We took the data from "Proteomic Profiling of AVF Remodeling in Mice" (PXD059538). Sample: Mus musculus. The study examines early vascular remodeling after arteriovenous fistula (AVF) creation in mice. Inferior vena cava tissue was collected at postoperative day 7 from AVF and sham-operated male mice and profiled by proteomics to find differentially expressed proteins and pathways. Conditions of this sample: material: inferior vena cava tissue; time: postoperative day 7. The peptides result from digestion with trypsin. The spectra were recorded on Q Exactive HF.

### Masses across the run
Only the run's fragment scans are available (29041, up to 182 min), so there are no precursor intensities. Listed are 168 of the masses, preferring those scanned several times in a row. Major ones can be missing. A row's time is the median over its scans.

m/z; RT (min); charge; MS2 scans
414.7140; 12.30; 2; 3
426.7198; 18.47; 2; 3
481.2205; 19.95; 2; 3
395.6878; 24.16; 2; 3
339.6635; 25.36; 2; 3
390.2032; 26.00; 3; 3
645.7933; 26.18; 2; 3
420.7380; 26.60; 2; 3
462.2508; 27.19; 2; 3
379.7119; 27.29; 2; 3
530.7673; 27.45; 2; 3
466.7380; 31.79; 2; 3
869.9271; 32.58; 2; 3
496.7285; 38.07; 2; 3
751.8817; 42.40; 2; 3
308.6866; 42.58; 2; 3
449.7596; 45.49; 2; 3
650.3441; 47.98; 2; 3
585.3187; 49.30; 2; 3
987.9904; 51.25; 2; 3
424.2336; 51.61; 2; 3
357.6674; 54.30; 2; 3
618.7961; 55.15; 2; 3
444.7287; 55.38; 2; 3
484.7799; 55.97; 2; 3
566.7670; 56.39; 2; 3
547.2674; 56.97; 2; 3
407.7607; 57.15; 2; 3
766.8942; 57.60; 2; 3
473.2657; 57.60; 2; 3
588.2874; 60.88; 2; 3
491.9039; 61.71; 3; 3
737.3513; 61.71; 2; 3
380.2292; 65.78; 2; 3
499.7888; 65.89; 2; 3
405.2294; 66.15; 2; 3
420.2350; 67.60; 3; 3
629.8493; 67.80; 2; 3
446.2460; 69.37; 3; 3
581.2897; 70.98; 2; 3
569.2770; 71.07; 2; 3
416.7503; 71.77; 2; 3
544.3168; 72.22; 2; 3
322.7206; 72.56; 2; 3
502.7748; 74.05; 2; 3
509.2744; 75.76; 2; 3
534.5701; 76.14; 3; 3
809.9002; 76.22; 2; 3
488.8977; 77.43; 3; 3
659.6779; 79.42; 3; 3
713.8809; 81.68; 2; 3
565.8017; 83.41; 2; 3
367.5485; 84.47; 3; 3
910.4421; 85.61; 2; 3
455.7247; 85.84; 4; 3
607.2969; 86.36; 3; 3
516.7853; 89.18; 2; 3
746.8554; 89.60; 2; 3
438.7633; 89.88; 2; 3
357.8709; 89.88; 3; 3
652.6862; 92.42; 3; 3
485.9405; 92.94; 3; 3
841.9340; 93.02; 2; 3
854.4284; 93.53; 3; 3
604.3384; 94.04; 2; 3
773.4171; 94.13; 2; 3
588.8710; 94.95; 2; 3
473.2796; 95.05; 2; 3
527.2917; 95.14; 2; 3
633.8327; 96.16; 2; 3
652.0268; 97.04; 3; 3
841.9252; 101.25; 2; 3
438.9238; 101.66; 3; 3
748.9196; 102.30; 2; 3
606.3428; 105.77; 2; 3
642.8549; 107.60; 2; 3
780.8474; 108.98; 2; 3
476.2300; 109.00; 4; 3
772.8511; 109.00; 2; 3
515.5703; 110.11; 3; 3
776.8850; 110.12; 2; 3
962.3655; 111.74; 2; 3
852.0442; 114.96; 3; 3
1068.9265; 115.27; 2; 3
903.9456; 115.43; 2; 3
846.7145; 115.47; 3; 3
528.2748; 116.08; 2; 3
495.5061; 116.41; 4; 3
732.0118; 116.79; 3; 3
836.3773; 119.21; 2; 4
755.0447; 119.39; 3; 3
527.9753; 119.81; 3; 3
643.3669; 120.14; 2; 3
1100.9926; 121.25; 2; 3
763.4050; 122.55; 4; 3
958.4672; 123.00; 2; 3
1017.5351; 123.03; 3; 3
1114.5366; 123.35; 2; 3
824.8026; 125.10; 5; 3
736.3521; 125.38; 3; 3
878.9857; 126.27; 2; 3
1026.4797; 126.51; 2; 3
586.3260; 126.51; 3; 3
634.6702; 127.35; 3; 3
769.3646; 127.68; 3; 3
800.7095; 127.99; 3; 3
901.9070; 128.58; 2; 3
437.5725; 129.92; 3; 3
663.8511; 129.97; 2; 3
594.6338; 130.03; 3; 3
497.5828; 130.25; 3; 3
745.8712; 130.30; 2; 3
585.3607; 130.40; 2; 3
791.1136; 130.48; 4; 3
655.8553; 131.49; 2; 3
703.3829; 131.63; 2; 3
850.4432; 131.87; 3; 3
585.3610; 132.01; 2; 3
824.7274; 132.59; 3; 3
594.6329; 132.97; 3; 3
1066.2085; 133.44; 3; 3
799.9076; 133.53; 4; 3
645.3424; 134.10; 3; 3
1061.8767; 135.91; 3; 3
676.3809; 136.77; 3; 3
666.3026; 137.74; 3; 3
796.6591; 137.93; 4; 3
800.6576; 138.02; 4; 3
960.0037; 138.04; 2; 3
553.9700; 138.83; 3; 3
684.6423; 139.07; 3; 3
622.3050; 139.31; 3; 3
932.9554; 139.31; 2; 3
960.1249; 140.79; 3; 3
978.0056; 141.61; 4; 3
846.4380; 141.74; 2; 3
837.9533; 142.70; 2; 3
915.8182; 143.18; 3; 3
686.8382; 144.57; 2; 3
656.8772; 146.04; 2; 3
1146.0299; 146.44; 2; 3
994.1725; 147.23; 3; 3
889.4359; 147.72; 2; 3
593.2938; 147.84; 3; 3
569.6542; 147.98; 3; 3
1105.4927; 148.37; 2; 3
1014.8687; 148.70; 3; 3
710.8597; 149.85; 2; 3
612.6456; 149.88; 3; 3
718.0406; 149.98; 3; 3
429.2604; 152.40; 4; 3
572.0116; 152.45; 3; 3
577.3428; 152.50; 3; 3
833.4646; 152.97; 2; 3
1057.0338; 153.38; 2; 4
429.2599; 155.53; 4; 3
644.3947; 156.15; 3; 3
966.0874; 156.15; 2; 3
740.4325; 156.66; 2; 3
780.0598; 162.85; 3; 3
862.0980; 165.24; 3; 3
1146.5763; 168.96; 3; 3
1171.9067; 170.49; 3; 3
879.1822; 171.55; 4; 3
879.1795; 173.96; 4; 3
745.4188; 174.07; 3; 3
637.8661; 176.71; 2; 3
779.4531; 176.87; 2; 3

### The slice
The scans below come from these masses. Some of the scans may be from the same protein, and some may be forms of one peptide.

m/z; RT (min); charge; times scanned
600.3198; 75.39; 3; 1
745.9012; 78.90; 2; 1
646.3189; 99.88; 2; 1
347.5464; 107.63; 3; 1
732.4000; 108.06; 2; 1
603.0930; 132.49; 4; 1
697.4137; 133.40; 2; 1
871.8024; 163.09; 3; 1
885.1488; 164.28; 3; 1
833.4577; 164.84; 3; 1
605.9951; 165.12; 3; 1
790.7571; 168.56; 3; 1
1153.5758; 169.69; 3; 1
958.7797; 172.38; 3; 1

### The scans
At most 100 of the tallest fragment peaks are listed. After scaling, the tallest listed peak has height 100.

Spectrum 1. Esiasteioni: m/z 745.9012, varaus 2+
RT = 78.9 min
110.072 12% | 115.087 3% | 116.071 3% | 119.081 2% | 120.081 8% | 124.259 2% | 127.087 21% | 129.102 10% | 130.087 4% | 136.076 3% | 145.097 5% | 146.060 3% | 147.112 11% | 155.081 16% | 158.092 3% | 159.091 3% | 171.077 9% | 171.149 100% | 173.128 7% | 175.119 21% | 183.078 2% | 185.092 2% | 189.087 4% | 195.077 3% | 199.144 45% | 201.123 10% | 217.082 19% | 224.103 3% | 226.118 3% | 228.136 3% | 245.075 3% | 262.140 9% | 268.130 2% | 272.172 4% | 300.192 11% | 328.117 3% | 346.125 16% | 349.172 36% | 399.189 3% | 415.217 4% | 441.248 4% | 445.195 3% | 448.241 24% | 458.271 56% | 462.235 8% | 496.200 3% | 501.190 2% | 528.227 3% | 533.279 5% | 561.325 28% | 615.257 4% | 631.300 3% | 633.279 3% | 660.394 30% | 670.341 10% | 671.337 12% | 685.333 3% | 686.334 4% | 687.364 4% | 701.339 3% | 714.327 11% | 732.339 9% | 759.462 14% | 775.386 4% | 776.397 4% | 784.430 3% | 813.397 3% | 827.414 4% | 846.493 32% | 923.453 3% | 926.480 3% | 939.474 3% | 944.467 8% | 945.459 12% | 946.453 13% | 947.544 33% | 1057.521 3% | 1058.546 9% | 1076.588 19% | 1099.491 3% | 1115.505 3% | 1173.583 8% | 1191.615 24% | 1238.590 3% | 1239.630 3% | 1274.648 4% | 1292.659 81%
Hits:
1) VVTDETSVVLVSDK (very strong)
Peaks accounted for: a2 at 171.149, y12 at 1292.659, b2 at 199.144, y3 at 349.172, y9 at 947.544, y8 at 846.493, y6 at 660.394, y5 at 561.325, y4 at 448.241, y11 at 1191.615, y10 at 1076.588, int TD at 217.082, int TDE at 346.125, y7 at 759.462, b3 at 300.192, b7-H2O at 714.327, y1 at 147.112, y1-H2O at 129.102, int VT at 201.123, int TS-H2O at 171.077, y2 at 262.140, b7 at 732.339, int VT-CO at 173.128, y1-NH3 at 130.087, y12-H2O at 1274.648, b4 at 415.217, int TS at 189.087, y13-H2O++ at 687.364, int VTDE at 445.195, int DE at 245.075, b8-H2O at 813.397

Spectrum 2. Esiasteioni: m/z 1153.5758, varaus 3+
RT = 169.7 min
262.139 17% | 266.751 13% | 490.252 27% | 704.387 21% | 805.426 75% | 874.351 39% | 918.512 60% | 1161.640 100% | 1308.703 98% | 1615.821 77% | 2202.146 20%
Hits:
1) MEDGDVNILQTLSGEQIGSYFGSVLTTIDIDK (strong)
Peaks accounted for: y11 at 1161.640, y12 at 1308.703, y15 at 1615.821, y7 at 805.426, y8 at 918.512, b8 at 874.351, y4 at 490.252, y6 at 704.387, y2 at 262.139

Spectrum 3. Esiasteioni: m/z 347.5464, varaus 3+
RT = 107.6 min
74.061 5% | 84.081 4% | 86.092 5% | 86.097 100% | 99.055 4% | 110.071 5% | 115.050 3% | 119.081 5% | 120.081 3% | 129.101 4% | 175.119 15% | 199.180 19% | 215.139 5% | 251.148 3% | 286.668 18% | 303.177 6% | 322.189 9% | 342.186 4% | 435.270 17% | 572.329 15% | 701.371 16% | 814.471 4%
Hits:
1) ILLEHIFR (very strong)
Peaks accounted for: imm(L/I) at 86.097, a2 at 199.180, y4++ at 286.668, y3 at 435.270, y5 at 701.371, y1 at 175.119, y4 at 572.329, y2 at 322.189, imm(H) at 110.071, y5-H2O++ at 342.186, int HI at 251.148, imm(F) at 120.081

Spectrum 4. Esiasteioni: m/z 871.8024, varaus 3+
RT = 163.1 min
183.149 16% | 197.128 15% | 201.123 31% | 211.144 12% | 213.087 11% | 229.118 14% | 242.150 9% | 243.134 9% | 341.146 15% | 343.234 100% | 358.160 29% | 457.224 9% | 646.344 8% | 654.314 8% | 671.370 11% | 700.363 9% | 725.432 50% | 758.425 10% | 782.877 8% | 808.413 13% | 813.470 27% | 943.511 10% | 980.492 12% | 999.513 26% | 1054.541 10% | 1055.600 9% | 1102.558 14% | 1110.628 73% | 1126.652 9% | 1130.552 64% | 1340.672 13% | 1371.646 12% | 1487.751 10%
Hits:
1) SRDIEVLEGMPLFAELSGNLVPVK (strong)
Peaks accounted for: y3 at 343.234, b10 at 1130.552, int DIE at 358.160, y8 at 813.470, b9 at 999.513, a10 at 1102.558, b12 at 1340.672, b13 at 1487.751, y10 at 1055.600, b6 at 700.363, y11 at 1126.652

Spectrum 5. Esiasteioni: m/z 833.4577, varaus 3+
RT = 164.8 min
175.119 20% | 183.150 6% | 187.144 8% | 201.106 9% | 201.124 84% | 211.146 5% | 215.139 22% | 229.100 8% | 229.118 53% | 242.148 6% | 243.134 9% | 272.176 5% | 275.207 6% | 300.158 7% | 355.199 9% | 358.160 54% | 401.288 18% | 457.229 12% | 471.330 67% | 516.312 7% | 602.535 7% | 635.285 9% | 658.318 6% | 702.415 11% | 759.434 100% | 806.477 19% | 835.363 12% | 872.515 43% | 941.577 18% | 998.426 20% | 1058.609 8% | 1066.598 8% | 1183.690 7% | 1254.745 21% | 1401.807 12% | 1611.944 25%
Hits:
1) DIEVLEGMPLFAELSGNLVPVKK (strong)
Peaks accounted for: a2 at 201.124, y4 at 471.330, b3 at 358.160, b2 at 229.118, y15 at 1611.944, int IE-CO at 215.139, y12 at 1254.745, y15++ at 806.477, y9 at 941.577, b4 at 457.229, y13 at 1401.807, int IE at 243.134, int MP-CO at 201.106, int MP at 229.100, int LEG at 300.158, y2 at 275.207

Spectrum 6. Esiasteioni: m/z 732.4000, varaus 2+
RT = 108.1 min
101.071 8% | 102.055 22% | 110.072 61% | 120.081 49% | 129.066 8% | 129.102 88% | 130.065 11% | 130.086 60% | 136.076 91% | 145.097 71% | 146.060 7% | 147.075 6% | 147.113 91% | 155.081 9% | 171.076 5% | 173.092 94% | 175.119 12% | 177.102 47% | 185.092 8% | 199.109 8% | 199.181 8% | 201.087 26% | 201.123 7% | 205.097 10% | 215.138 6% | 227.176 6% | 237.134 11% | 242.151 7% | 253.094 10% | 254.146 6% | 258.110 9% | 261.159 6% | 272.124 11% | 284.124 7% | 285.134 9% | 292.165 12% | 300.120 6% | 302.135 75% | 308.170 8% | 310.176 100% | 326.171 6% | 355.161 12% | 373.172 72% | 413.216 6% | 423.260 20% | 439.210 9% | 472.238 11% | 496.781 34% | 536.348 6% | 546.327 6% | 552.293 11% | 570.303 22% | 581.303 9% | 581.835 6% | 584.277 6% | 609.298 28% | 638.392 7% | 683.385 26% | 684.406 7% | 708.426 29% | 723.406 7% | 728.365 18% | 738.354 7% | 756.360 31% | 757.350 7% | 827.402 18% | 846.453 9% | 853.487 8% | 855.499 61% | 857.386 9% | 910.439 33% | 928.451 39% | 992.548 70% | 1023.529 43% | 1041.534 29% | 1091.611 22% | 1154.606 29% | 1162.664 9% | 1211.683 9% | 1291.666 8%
Hits:
1) TAEAVHFATLLYK (very strong)
Peaks accounted for: y2 at 310.176, b2 at 173.092, imm(Y) at 136.076, y1 at 147.113, y1-H2O at 129.102, b3 at 302.135, b4 at 373.172, a2 at 145.097, y8 at 992.548, imm(H) at 110.072, y7 at 855.499, y1-NH3 at 130.086, imm(F) at 120.081, b10-H2O at 1023.529, b9 at 928.451, y8++ at 496.781, b9-H2O at 910.439, b7 at 756.360, b10 at 1041.534, b11 at 1154.606, y6 at 708.426, b6 at 609.298, int AE at 201.087, y9 at 1091.611, imm(E) at 102.055, y3 at 423.260, b8 at 827.402, b4-H2O at 355.161, y2-H2O at 292.165, int VH at 237.134, b5 at 472.238, int AEA at 272.124, int HF at 285.134, y10 at 1162.664, b2-H2O at 155.081, a6 at 581.303, int AVH at 308.170, int LL-CO at 199.181, b7-H2O at 738.354, b3-H2O at 284.124, int TL at 215.138, int LL at 227.176, y4 at 536.348, y10++ at 581.835

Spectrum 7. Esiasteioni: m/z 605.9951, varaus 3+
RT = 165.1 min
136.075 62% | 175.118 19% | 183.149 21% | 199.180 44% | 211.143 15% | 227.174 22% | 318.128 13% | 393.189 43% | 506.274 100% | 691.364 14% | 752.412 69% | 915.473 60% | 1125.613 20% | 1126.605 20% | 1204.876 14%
Hits:
1) IITTDFPLYFVIMSR (very strong)
Peaks accounted for: y4 at 506.274, y6 at 752.412, imm(Y) at 136.075, y7 at 915.473, a2 at 199.180, y3 at 393.189, b2 at 227.174, int PL-CO at 183.149, y9 at 1125.613, y1 at 175.118, int PL at 211.143, b6 at 691.364, int TTD at 318.128

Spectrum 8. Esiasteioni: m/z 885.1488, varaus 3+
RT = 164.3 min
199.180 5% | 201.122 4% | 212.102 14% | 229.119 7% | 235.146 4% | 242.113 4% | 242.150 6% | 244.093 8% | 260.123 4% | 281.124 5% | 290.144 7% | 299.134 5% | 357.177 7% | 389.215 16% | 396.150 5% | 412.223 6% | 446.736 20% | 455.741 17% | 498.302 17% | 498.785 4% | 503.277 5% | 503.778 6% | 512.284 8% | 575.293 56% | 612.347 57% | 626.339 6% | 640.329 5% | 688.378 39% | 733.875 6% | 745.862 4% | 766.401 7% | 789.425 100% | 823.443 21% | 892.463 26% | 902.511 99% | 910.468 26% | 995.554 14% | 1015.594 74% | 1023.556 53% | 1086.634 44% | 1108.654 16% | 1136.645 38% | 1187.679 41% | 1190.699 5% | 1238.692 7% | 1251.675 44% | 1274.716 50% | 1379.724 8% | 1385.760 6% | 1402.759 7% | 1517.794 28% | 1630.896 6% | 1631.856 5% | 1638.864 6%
Hits:
1) IRVENPNSLLDQSTALLTLWVDR (very strong)
Peaks accounted for: y6 at 789.425, y7 at 902.511, y8 at 1015.594, b5 at 612.347, y4 at 575.293, b9 at 1023.556, y11 at 1274.716, y9 at 1086.634, b11 at 1251.675, y10 at 1187.679, y5 at 688.378, b10 at 1136.645, y13 at 1517.794, b8 at 910.468, b8-H2O at 892.463, b7 at 823.443, b8-H2O++ at 446.736, b8++ at 455.741, b4 at 498.302, y3 at 389.215, a10 at 1108.654, int NP at 212.102, b12 at 1379.724, b9++ at 512.284, int EN at 244.093, y12 at 1402.759, int LDQ at 357.177, int VE at 229.119, y2 at 290.144, b13++ at 733.875, y12-NH3 at 1385.760, b7++ at 412.223, b9-H2O++ iso1 at 503.778, b15 at 1638.864, y14 at 1630.896, b11++ at 626.339, int PNS at 299.134, b9-H2O++ at 503.277, int PNSLLD at 640.329, int PNS-H2O at 281.124, int SL at 201.122, int STA-H2O at 242.113, int STA at 260.123

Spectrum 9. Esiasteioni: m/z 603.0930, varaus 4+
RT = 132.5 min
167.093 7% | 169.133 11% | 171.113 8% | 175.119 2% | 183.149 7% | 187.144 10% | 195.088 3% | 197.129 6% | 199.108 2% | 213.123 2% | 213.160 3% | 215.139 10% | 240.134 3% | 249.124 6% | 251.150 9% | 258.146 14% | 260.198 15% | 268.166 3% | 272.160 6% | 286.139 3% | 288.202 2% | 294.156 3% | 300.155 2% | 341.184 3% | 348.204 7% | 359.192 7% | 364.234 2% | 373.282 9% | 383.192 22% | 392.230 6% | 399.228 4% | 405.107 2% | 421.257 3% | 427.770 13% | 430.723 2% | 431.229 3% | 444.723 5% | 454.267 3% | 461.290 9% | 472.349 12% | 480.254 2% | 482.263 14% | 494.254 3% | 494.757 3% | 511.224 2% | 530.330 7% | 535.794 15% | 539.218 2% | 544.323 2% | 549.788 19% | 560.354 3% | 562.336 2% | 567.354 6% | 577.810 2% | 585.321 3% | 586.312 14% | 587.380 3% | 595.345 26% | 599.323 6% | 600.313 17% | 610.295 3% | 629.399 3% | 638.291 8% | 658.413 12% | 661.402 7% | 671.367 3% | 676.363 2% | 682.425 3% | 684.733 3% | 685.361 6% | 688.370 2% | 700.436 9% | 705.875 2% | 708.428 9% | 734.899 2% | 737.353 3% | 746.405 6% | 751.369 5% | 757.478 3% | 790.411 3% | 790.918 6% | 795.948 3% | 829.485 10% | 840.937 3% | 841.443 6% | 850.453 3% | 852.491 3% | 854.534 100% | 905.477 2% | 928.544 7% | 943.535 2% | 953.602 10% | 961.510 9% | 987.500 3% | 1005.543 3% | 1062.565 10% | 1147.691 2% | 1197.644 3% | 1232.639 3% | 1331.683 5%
Hits:
1) SGLTPLHLVSQEGHVPVADVLIK (very strong)
Peaks accounted for: y8 at 854.534, int PVADVL at 595.345, int PVAD at 383.192, y2 at 260.198, b3 at 258.146, int PVADV at 482.263, y8++ at 427.770, y6 at 658.413, y4 at 472.349, y9 at 953.602, y3++ at 187.144, y3 at 373.282, int PLHL at 461.290, int PLH at 348.204, b4 at 359.192, y14++ at 746.405, int GLT at 272.160, b4-H2O at 341.184, int PVA at 268.166, y16++ at 852.491, b3-H2O at 240.134, y15++ at 795.948, y5 at 587.380, int GHV at 294.156, int PLHLV at 560.354, y7 at 757.478, int VAD at 286.139, b7-H2O at 688.370, y11 at 1147.691, int LHL at 364.234
Apparently also in the isolation window: EFVEAVLELR [z=2] - y1 at 175.119, y2 at 288.202, y4 at 530.330, y5 at 629.399, y6 at 700.436, y8 at 928.544

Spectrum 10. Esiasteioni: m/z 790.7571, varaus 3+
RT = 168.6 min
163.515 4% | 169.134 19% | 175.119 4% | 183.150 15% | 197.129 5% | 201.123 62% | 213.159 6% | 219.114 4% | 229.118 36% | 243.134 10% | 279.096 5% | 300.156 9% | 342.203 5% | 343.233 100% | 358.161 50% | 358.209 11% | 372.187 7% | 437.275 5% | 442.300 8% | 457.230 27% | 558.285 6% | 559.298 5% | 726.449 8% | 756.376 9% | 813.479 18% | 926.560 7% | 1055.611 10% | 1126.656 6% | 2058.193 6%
Compared with scan 5, the neutral mass is about 128.10 Da lighter. Shared peaks include scan 5's b2, b3 and b4. Moved by the same mass: that scan's y4 to 343.233 (y3 here), y9 to 813.479 (y8 here), y12 to 1126.656 (y11 here).
Hits:
1) DIEVLEGMPLFAELSGNLVPVK (very strong)
Peaks accounted for: y3 at 343.233, a2 at 201.123, b3 at 358.161, b2 at 229.118, b4 at 457.230, int VP-CO at 169.134, y8 at 813.479, int IE at 243.134, y10 at 1055.611, int LEG at 300.156, b7 at 756.376, y7 at 726.449, y4 at 442.300, int LSGN at 372.187, y9 at 926.560, y11 at 1126.656, int VL at 213.159, int VP at 197.129, int IEV at 342.203, int FA at 219.114

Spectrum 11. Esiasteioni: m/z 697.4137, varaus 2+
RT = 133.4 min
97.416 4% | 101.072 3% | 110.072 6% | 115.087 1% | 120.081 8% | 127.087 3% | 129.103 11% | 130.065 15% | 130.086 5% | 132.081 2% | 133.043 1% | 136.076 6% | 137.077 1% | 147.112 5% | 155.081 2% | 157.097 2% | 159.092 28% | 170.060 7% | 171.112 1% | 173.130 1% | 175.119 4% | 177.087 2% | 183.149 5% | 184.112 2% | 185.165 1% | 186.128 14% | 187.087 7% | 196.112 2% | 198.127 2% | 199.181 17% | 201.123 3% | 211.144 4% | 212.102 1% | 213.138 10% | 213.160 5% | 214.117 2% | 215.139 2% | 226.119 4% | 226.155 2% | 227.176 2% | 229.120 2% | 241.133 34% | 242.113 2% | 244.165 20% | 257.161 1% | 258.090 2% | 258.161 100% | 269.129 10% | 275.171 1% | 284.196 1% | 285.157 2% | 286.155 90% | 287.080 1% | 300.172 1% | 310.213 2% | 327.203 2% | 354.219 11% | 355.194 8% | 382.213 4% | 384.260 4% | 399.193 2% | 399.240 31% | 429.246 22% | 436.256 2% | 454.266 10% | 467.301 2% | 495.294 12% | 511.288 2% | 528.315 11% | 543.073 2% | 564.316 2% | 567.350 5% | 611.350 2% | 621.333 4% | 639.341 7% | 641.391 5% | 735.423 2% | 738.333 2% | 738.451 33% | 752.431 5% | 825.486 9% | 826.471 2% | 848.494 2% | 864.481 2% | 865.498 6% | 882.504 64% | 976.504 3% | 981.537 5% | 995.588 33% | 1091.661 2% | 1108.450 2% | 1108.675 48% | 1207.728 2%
Hits:
1) WVLIGSPLVGQPK (very strong)
Peaks accounted for: a2 at 258.161, b2 at 286.155, y9 at 882.504, y11 at 1108.675, y7 at 738.451, y10 at 995.588, b3 at 399.240, imm(W) at 159.092, y4 at 429.246, y2 at 244.165, int LI-CO at 199.181, int PLVGQ at 495.294, y5 at 528.315, y1-H2O at 129.103, y8 at 825.486, y3-NH3 at 355.194, y1-NH3 at 130.086, y1 at 147.112, int PL-CO at 183.149, int VL at 213.160, int PL at 211.144, int QP at 226.119, imm(Q) at 101.072, int LI at 227.176, y5-NH3 at 511.288, y2-H2O at 226.155, int PLV at 310.213, int VGQ at 285.157, int VG at 157.097, b7-H2O at 735.423, int GSP at 242.113, int LIG at 284.196, int IG at 171.112, int VL-CO at 185.165

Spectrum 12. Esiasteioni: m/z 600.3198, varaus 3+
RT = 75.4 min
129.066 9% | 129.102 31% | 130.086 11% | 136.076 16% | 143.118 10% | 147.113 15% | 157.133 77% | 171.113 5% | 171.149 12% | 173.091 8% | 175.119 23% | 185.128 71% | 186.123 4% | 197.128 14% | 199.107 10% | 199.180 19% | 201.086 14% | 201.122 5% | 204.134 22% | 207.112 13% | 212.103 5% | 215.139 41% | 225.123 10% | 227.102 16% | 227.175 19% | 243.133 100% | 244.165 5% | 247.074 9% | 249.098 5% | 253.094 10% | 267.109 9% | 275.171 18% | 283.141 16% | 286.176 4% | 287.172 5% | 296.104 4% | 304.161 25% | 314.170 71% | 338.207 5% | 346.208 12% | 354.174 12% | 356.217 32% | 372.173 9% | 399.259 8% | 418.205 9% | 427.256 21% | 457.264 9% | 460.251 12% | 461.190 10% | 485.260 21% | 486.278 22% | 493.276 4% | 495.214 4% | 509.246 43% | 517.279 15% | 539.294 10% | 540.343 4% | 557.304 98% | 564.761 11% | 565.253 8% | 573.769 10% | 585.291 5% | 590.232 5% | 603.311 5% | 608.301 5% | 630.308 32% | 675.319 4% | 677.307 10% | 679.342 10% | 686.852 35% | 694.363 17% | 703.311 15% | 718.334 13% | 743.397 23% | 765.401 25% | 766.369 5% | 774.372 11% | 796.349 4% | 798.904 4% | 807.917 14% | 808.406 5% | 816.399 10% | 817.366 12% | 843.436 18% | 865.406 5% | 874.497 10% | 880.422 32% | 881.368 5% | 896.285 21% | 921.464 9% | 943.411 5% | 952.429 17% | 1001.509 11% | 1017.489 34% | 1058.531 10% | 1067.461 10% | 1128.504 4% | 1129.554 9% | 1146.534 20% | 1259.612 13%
Hits:
1) LAELLLEHDAHPNAAGK (very strong)
Peaks accounted for: int EL at 243.133, y6 at 557.304, a2 at 157.133, b3 at 314.170, b2 at 185.128, y10++ at 509.246, int EL-CO at 215.139, y13++ at 686.852, y10 at 1017.489, y12++ at 630.308, y9 at 880.422, int ELL at 356.217, y1-H2O at 129.102, y8 at 765.401, y14++ at 743.397, y2 at 204.134, b4 at 427.256, y11 at 1146.534, int LL at 227.175, int LL-CO at 199.180, y3 at 275.171, y16++ at 843.436, y7 at 694.363, int PNA at 283.141, y1 at 147.113, y15++ at 807.917, int AE at 201.086, y12 at 1259.612, y4 at 346.208, y5 at 460.251, y1-NH3 at 130.086, y11-H2O++ at 564.761, y11++ at 573.769, int HD at 253.094, int HDAH at 461.190, int EL-H2O at 225.123, int AG at 129.066, int EH at 267.109, a4 at 399.259, y11-NH3++ at 565.253, int AE-CO at 173.091, int PN at 212.103, int ELL-H2O at 338.207, int EH-H2O at 249.098, int LLEH at 493.276, y2-H2O at 186.123, y15-H2O++ at 798.904, b5 at 540.343, a3 at 286.176

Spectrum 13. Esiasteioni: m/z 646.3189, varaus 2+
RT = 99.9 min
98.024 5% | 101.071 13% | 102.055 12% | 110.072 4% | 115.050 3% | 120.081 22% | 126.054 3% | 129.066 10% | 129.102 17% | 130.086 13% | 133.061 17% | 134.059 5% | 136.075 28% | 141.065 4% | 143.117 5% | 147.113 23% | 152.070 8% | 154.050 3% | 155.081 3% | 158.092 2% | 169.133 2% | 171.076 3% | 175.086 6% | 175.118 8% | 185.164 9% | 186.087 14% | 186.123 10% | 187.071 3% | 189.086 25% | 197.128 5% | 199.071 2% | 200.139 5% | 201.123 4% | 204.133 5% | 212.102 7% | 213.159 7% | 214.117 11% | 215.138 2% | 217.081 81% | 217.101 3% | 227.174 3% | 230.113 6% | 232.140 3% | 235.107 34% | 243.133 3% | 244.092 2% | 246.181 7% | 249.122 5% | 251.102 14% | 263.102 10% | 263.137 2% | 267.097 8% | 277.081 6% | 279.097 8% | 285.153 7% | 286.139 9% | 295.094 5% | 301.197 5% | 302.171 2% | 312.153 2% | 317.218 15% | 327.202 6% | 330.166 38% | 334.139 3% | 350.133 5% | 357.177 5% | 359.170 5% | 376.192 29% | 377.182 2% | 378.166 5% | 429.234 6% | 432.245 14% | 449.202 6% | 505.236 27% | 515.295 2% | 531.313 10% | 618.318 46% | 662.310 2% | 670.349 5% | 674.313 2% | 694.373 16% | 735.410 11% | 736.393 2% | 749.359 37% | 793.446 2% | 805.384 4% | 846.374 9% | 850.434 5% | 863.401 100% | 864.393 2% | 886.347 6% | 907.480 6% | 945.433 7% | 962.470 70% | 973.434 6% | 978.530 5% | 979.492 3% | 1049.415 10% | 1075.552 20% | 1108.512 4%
Hits:
1) SEIVNMLEGSGR (very strong)
Peaks accounted for: y8 at 863.401, b2 at 217.081, y9 at 962.470, y6 at 618.318, b3 at 330.166, y7 at 749.359, y4 at 376.192, y5 at 505.236, a2 at 189.086, y10 at 1075.552, imm(E) at 102.055, int VN at 214.117, int VN-CO at 186.123, int IV-CO at 185.164, y8-NH3 at 846.374, y1 at 175.118, int IV at 213.159, int IVN at 327.202, b4 at 429.234, y4-NH3 at 359.170, y2 at 232.140, int EI at 243.133, int EG at 187.071, int EI-CO at 215.138, y1-NH3 at 158.092, b3-H2O at 312.153, b6 at 674.313, b2-H2O at 199.071, a3 at 302.171

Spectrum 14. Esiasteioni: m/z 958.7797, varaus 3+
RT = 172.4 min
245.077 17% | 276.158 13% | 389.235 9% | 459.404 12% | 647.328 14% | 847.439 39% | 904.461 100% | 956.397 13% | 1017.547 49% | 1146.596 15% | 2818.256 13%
Hits:
1) YGESYLDQILNGMDEELGSLEELEK (strong)
Peaks accounted for: y8 at 904.461, y9 at 1017.547, y7 at 847.439, int DE at 245.077, y10 at 1146.596, y5 at 647.328, y2 at 276.158, b8 at 956.397, y3 at 389.235

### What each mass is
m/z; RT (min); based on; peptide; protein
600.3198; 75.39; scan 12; LAELLLEHDAHPNAAGK; Ank1
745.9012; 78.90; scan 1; VVTDETSVVLVSDK; Ank1
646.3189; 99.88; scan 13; SEIVNMLEGSGR; Ank1
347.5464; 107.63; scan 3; ILLEHIFR; Rftn1
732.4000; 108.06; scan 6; TAEAVHFATLLYK; Ank1
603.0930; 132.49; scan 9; SGLTPLHLVSQEGHVPVADVLIK; Ank1
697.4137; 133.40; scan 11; WVLIGSPLVGQPK; Itga1
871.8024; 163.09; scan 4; SRDIEVLEGMPLFAELSGNLVPVK; Ank1
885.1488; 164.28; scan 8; IRVENPNSLLDQSTALLTLWVDR; Ank1
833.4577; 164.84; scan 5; DIEVLEGMPLFAELSGNLVPVKK; Ank1
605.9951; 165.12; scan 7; IITTDFPLYFVIMSR; Ank1
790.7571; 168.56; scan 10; DIEVLEGMPLFAELSGNLVPVK; Ank1
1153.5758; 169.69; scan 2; MEDGDVNILQTLSGEQIGSYFGSVLTTIDIDK; Itga1
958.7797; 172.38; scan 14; YGESYLDQILNGMDEELGSLEELEK; Ank1

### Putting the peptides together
- Scans 1, 4, 5, 6, 7, 8, 9, 10, 12, 13 and 14: 11 peptides of Ankyrin-1 (Ank1, Q02357). These scans cover residues 547-563, 663-685, 784-797, 1020-1044, 1050-1064, 1215-1227, 1278-1302, 1431-1453 and 1473-1484 of its 1862 residues.
- Scans 2 and 11: 2 peptides of Integrin alpha-1 (Itga1, Q3V3R4). These scans cover residues 61-73 and 469-500 of its 1179 residues.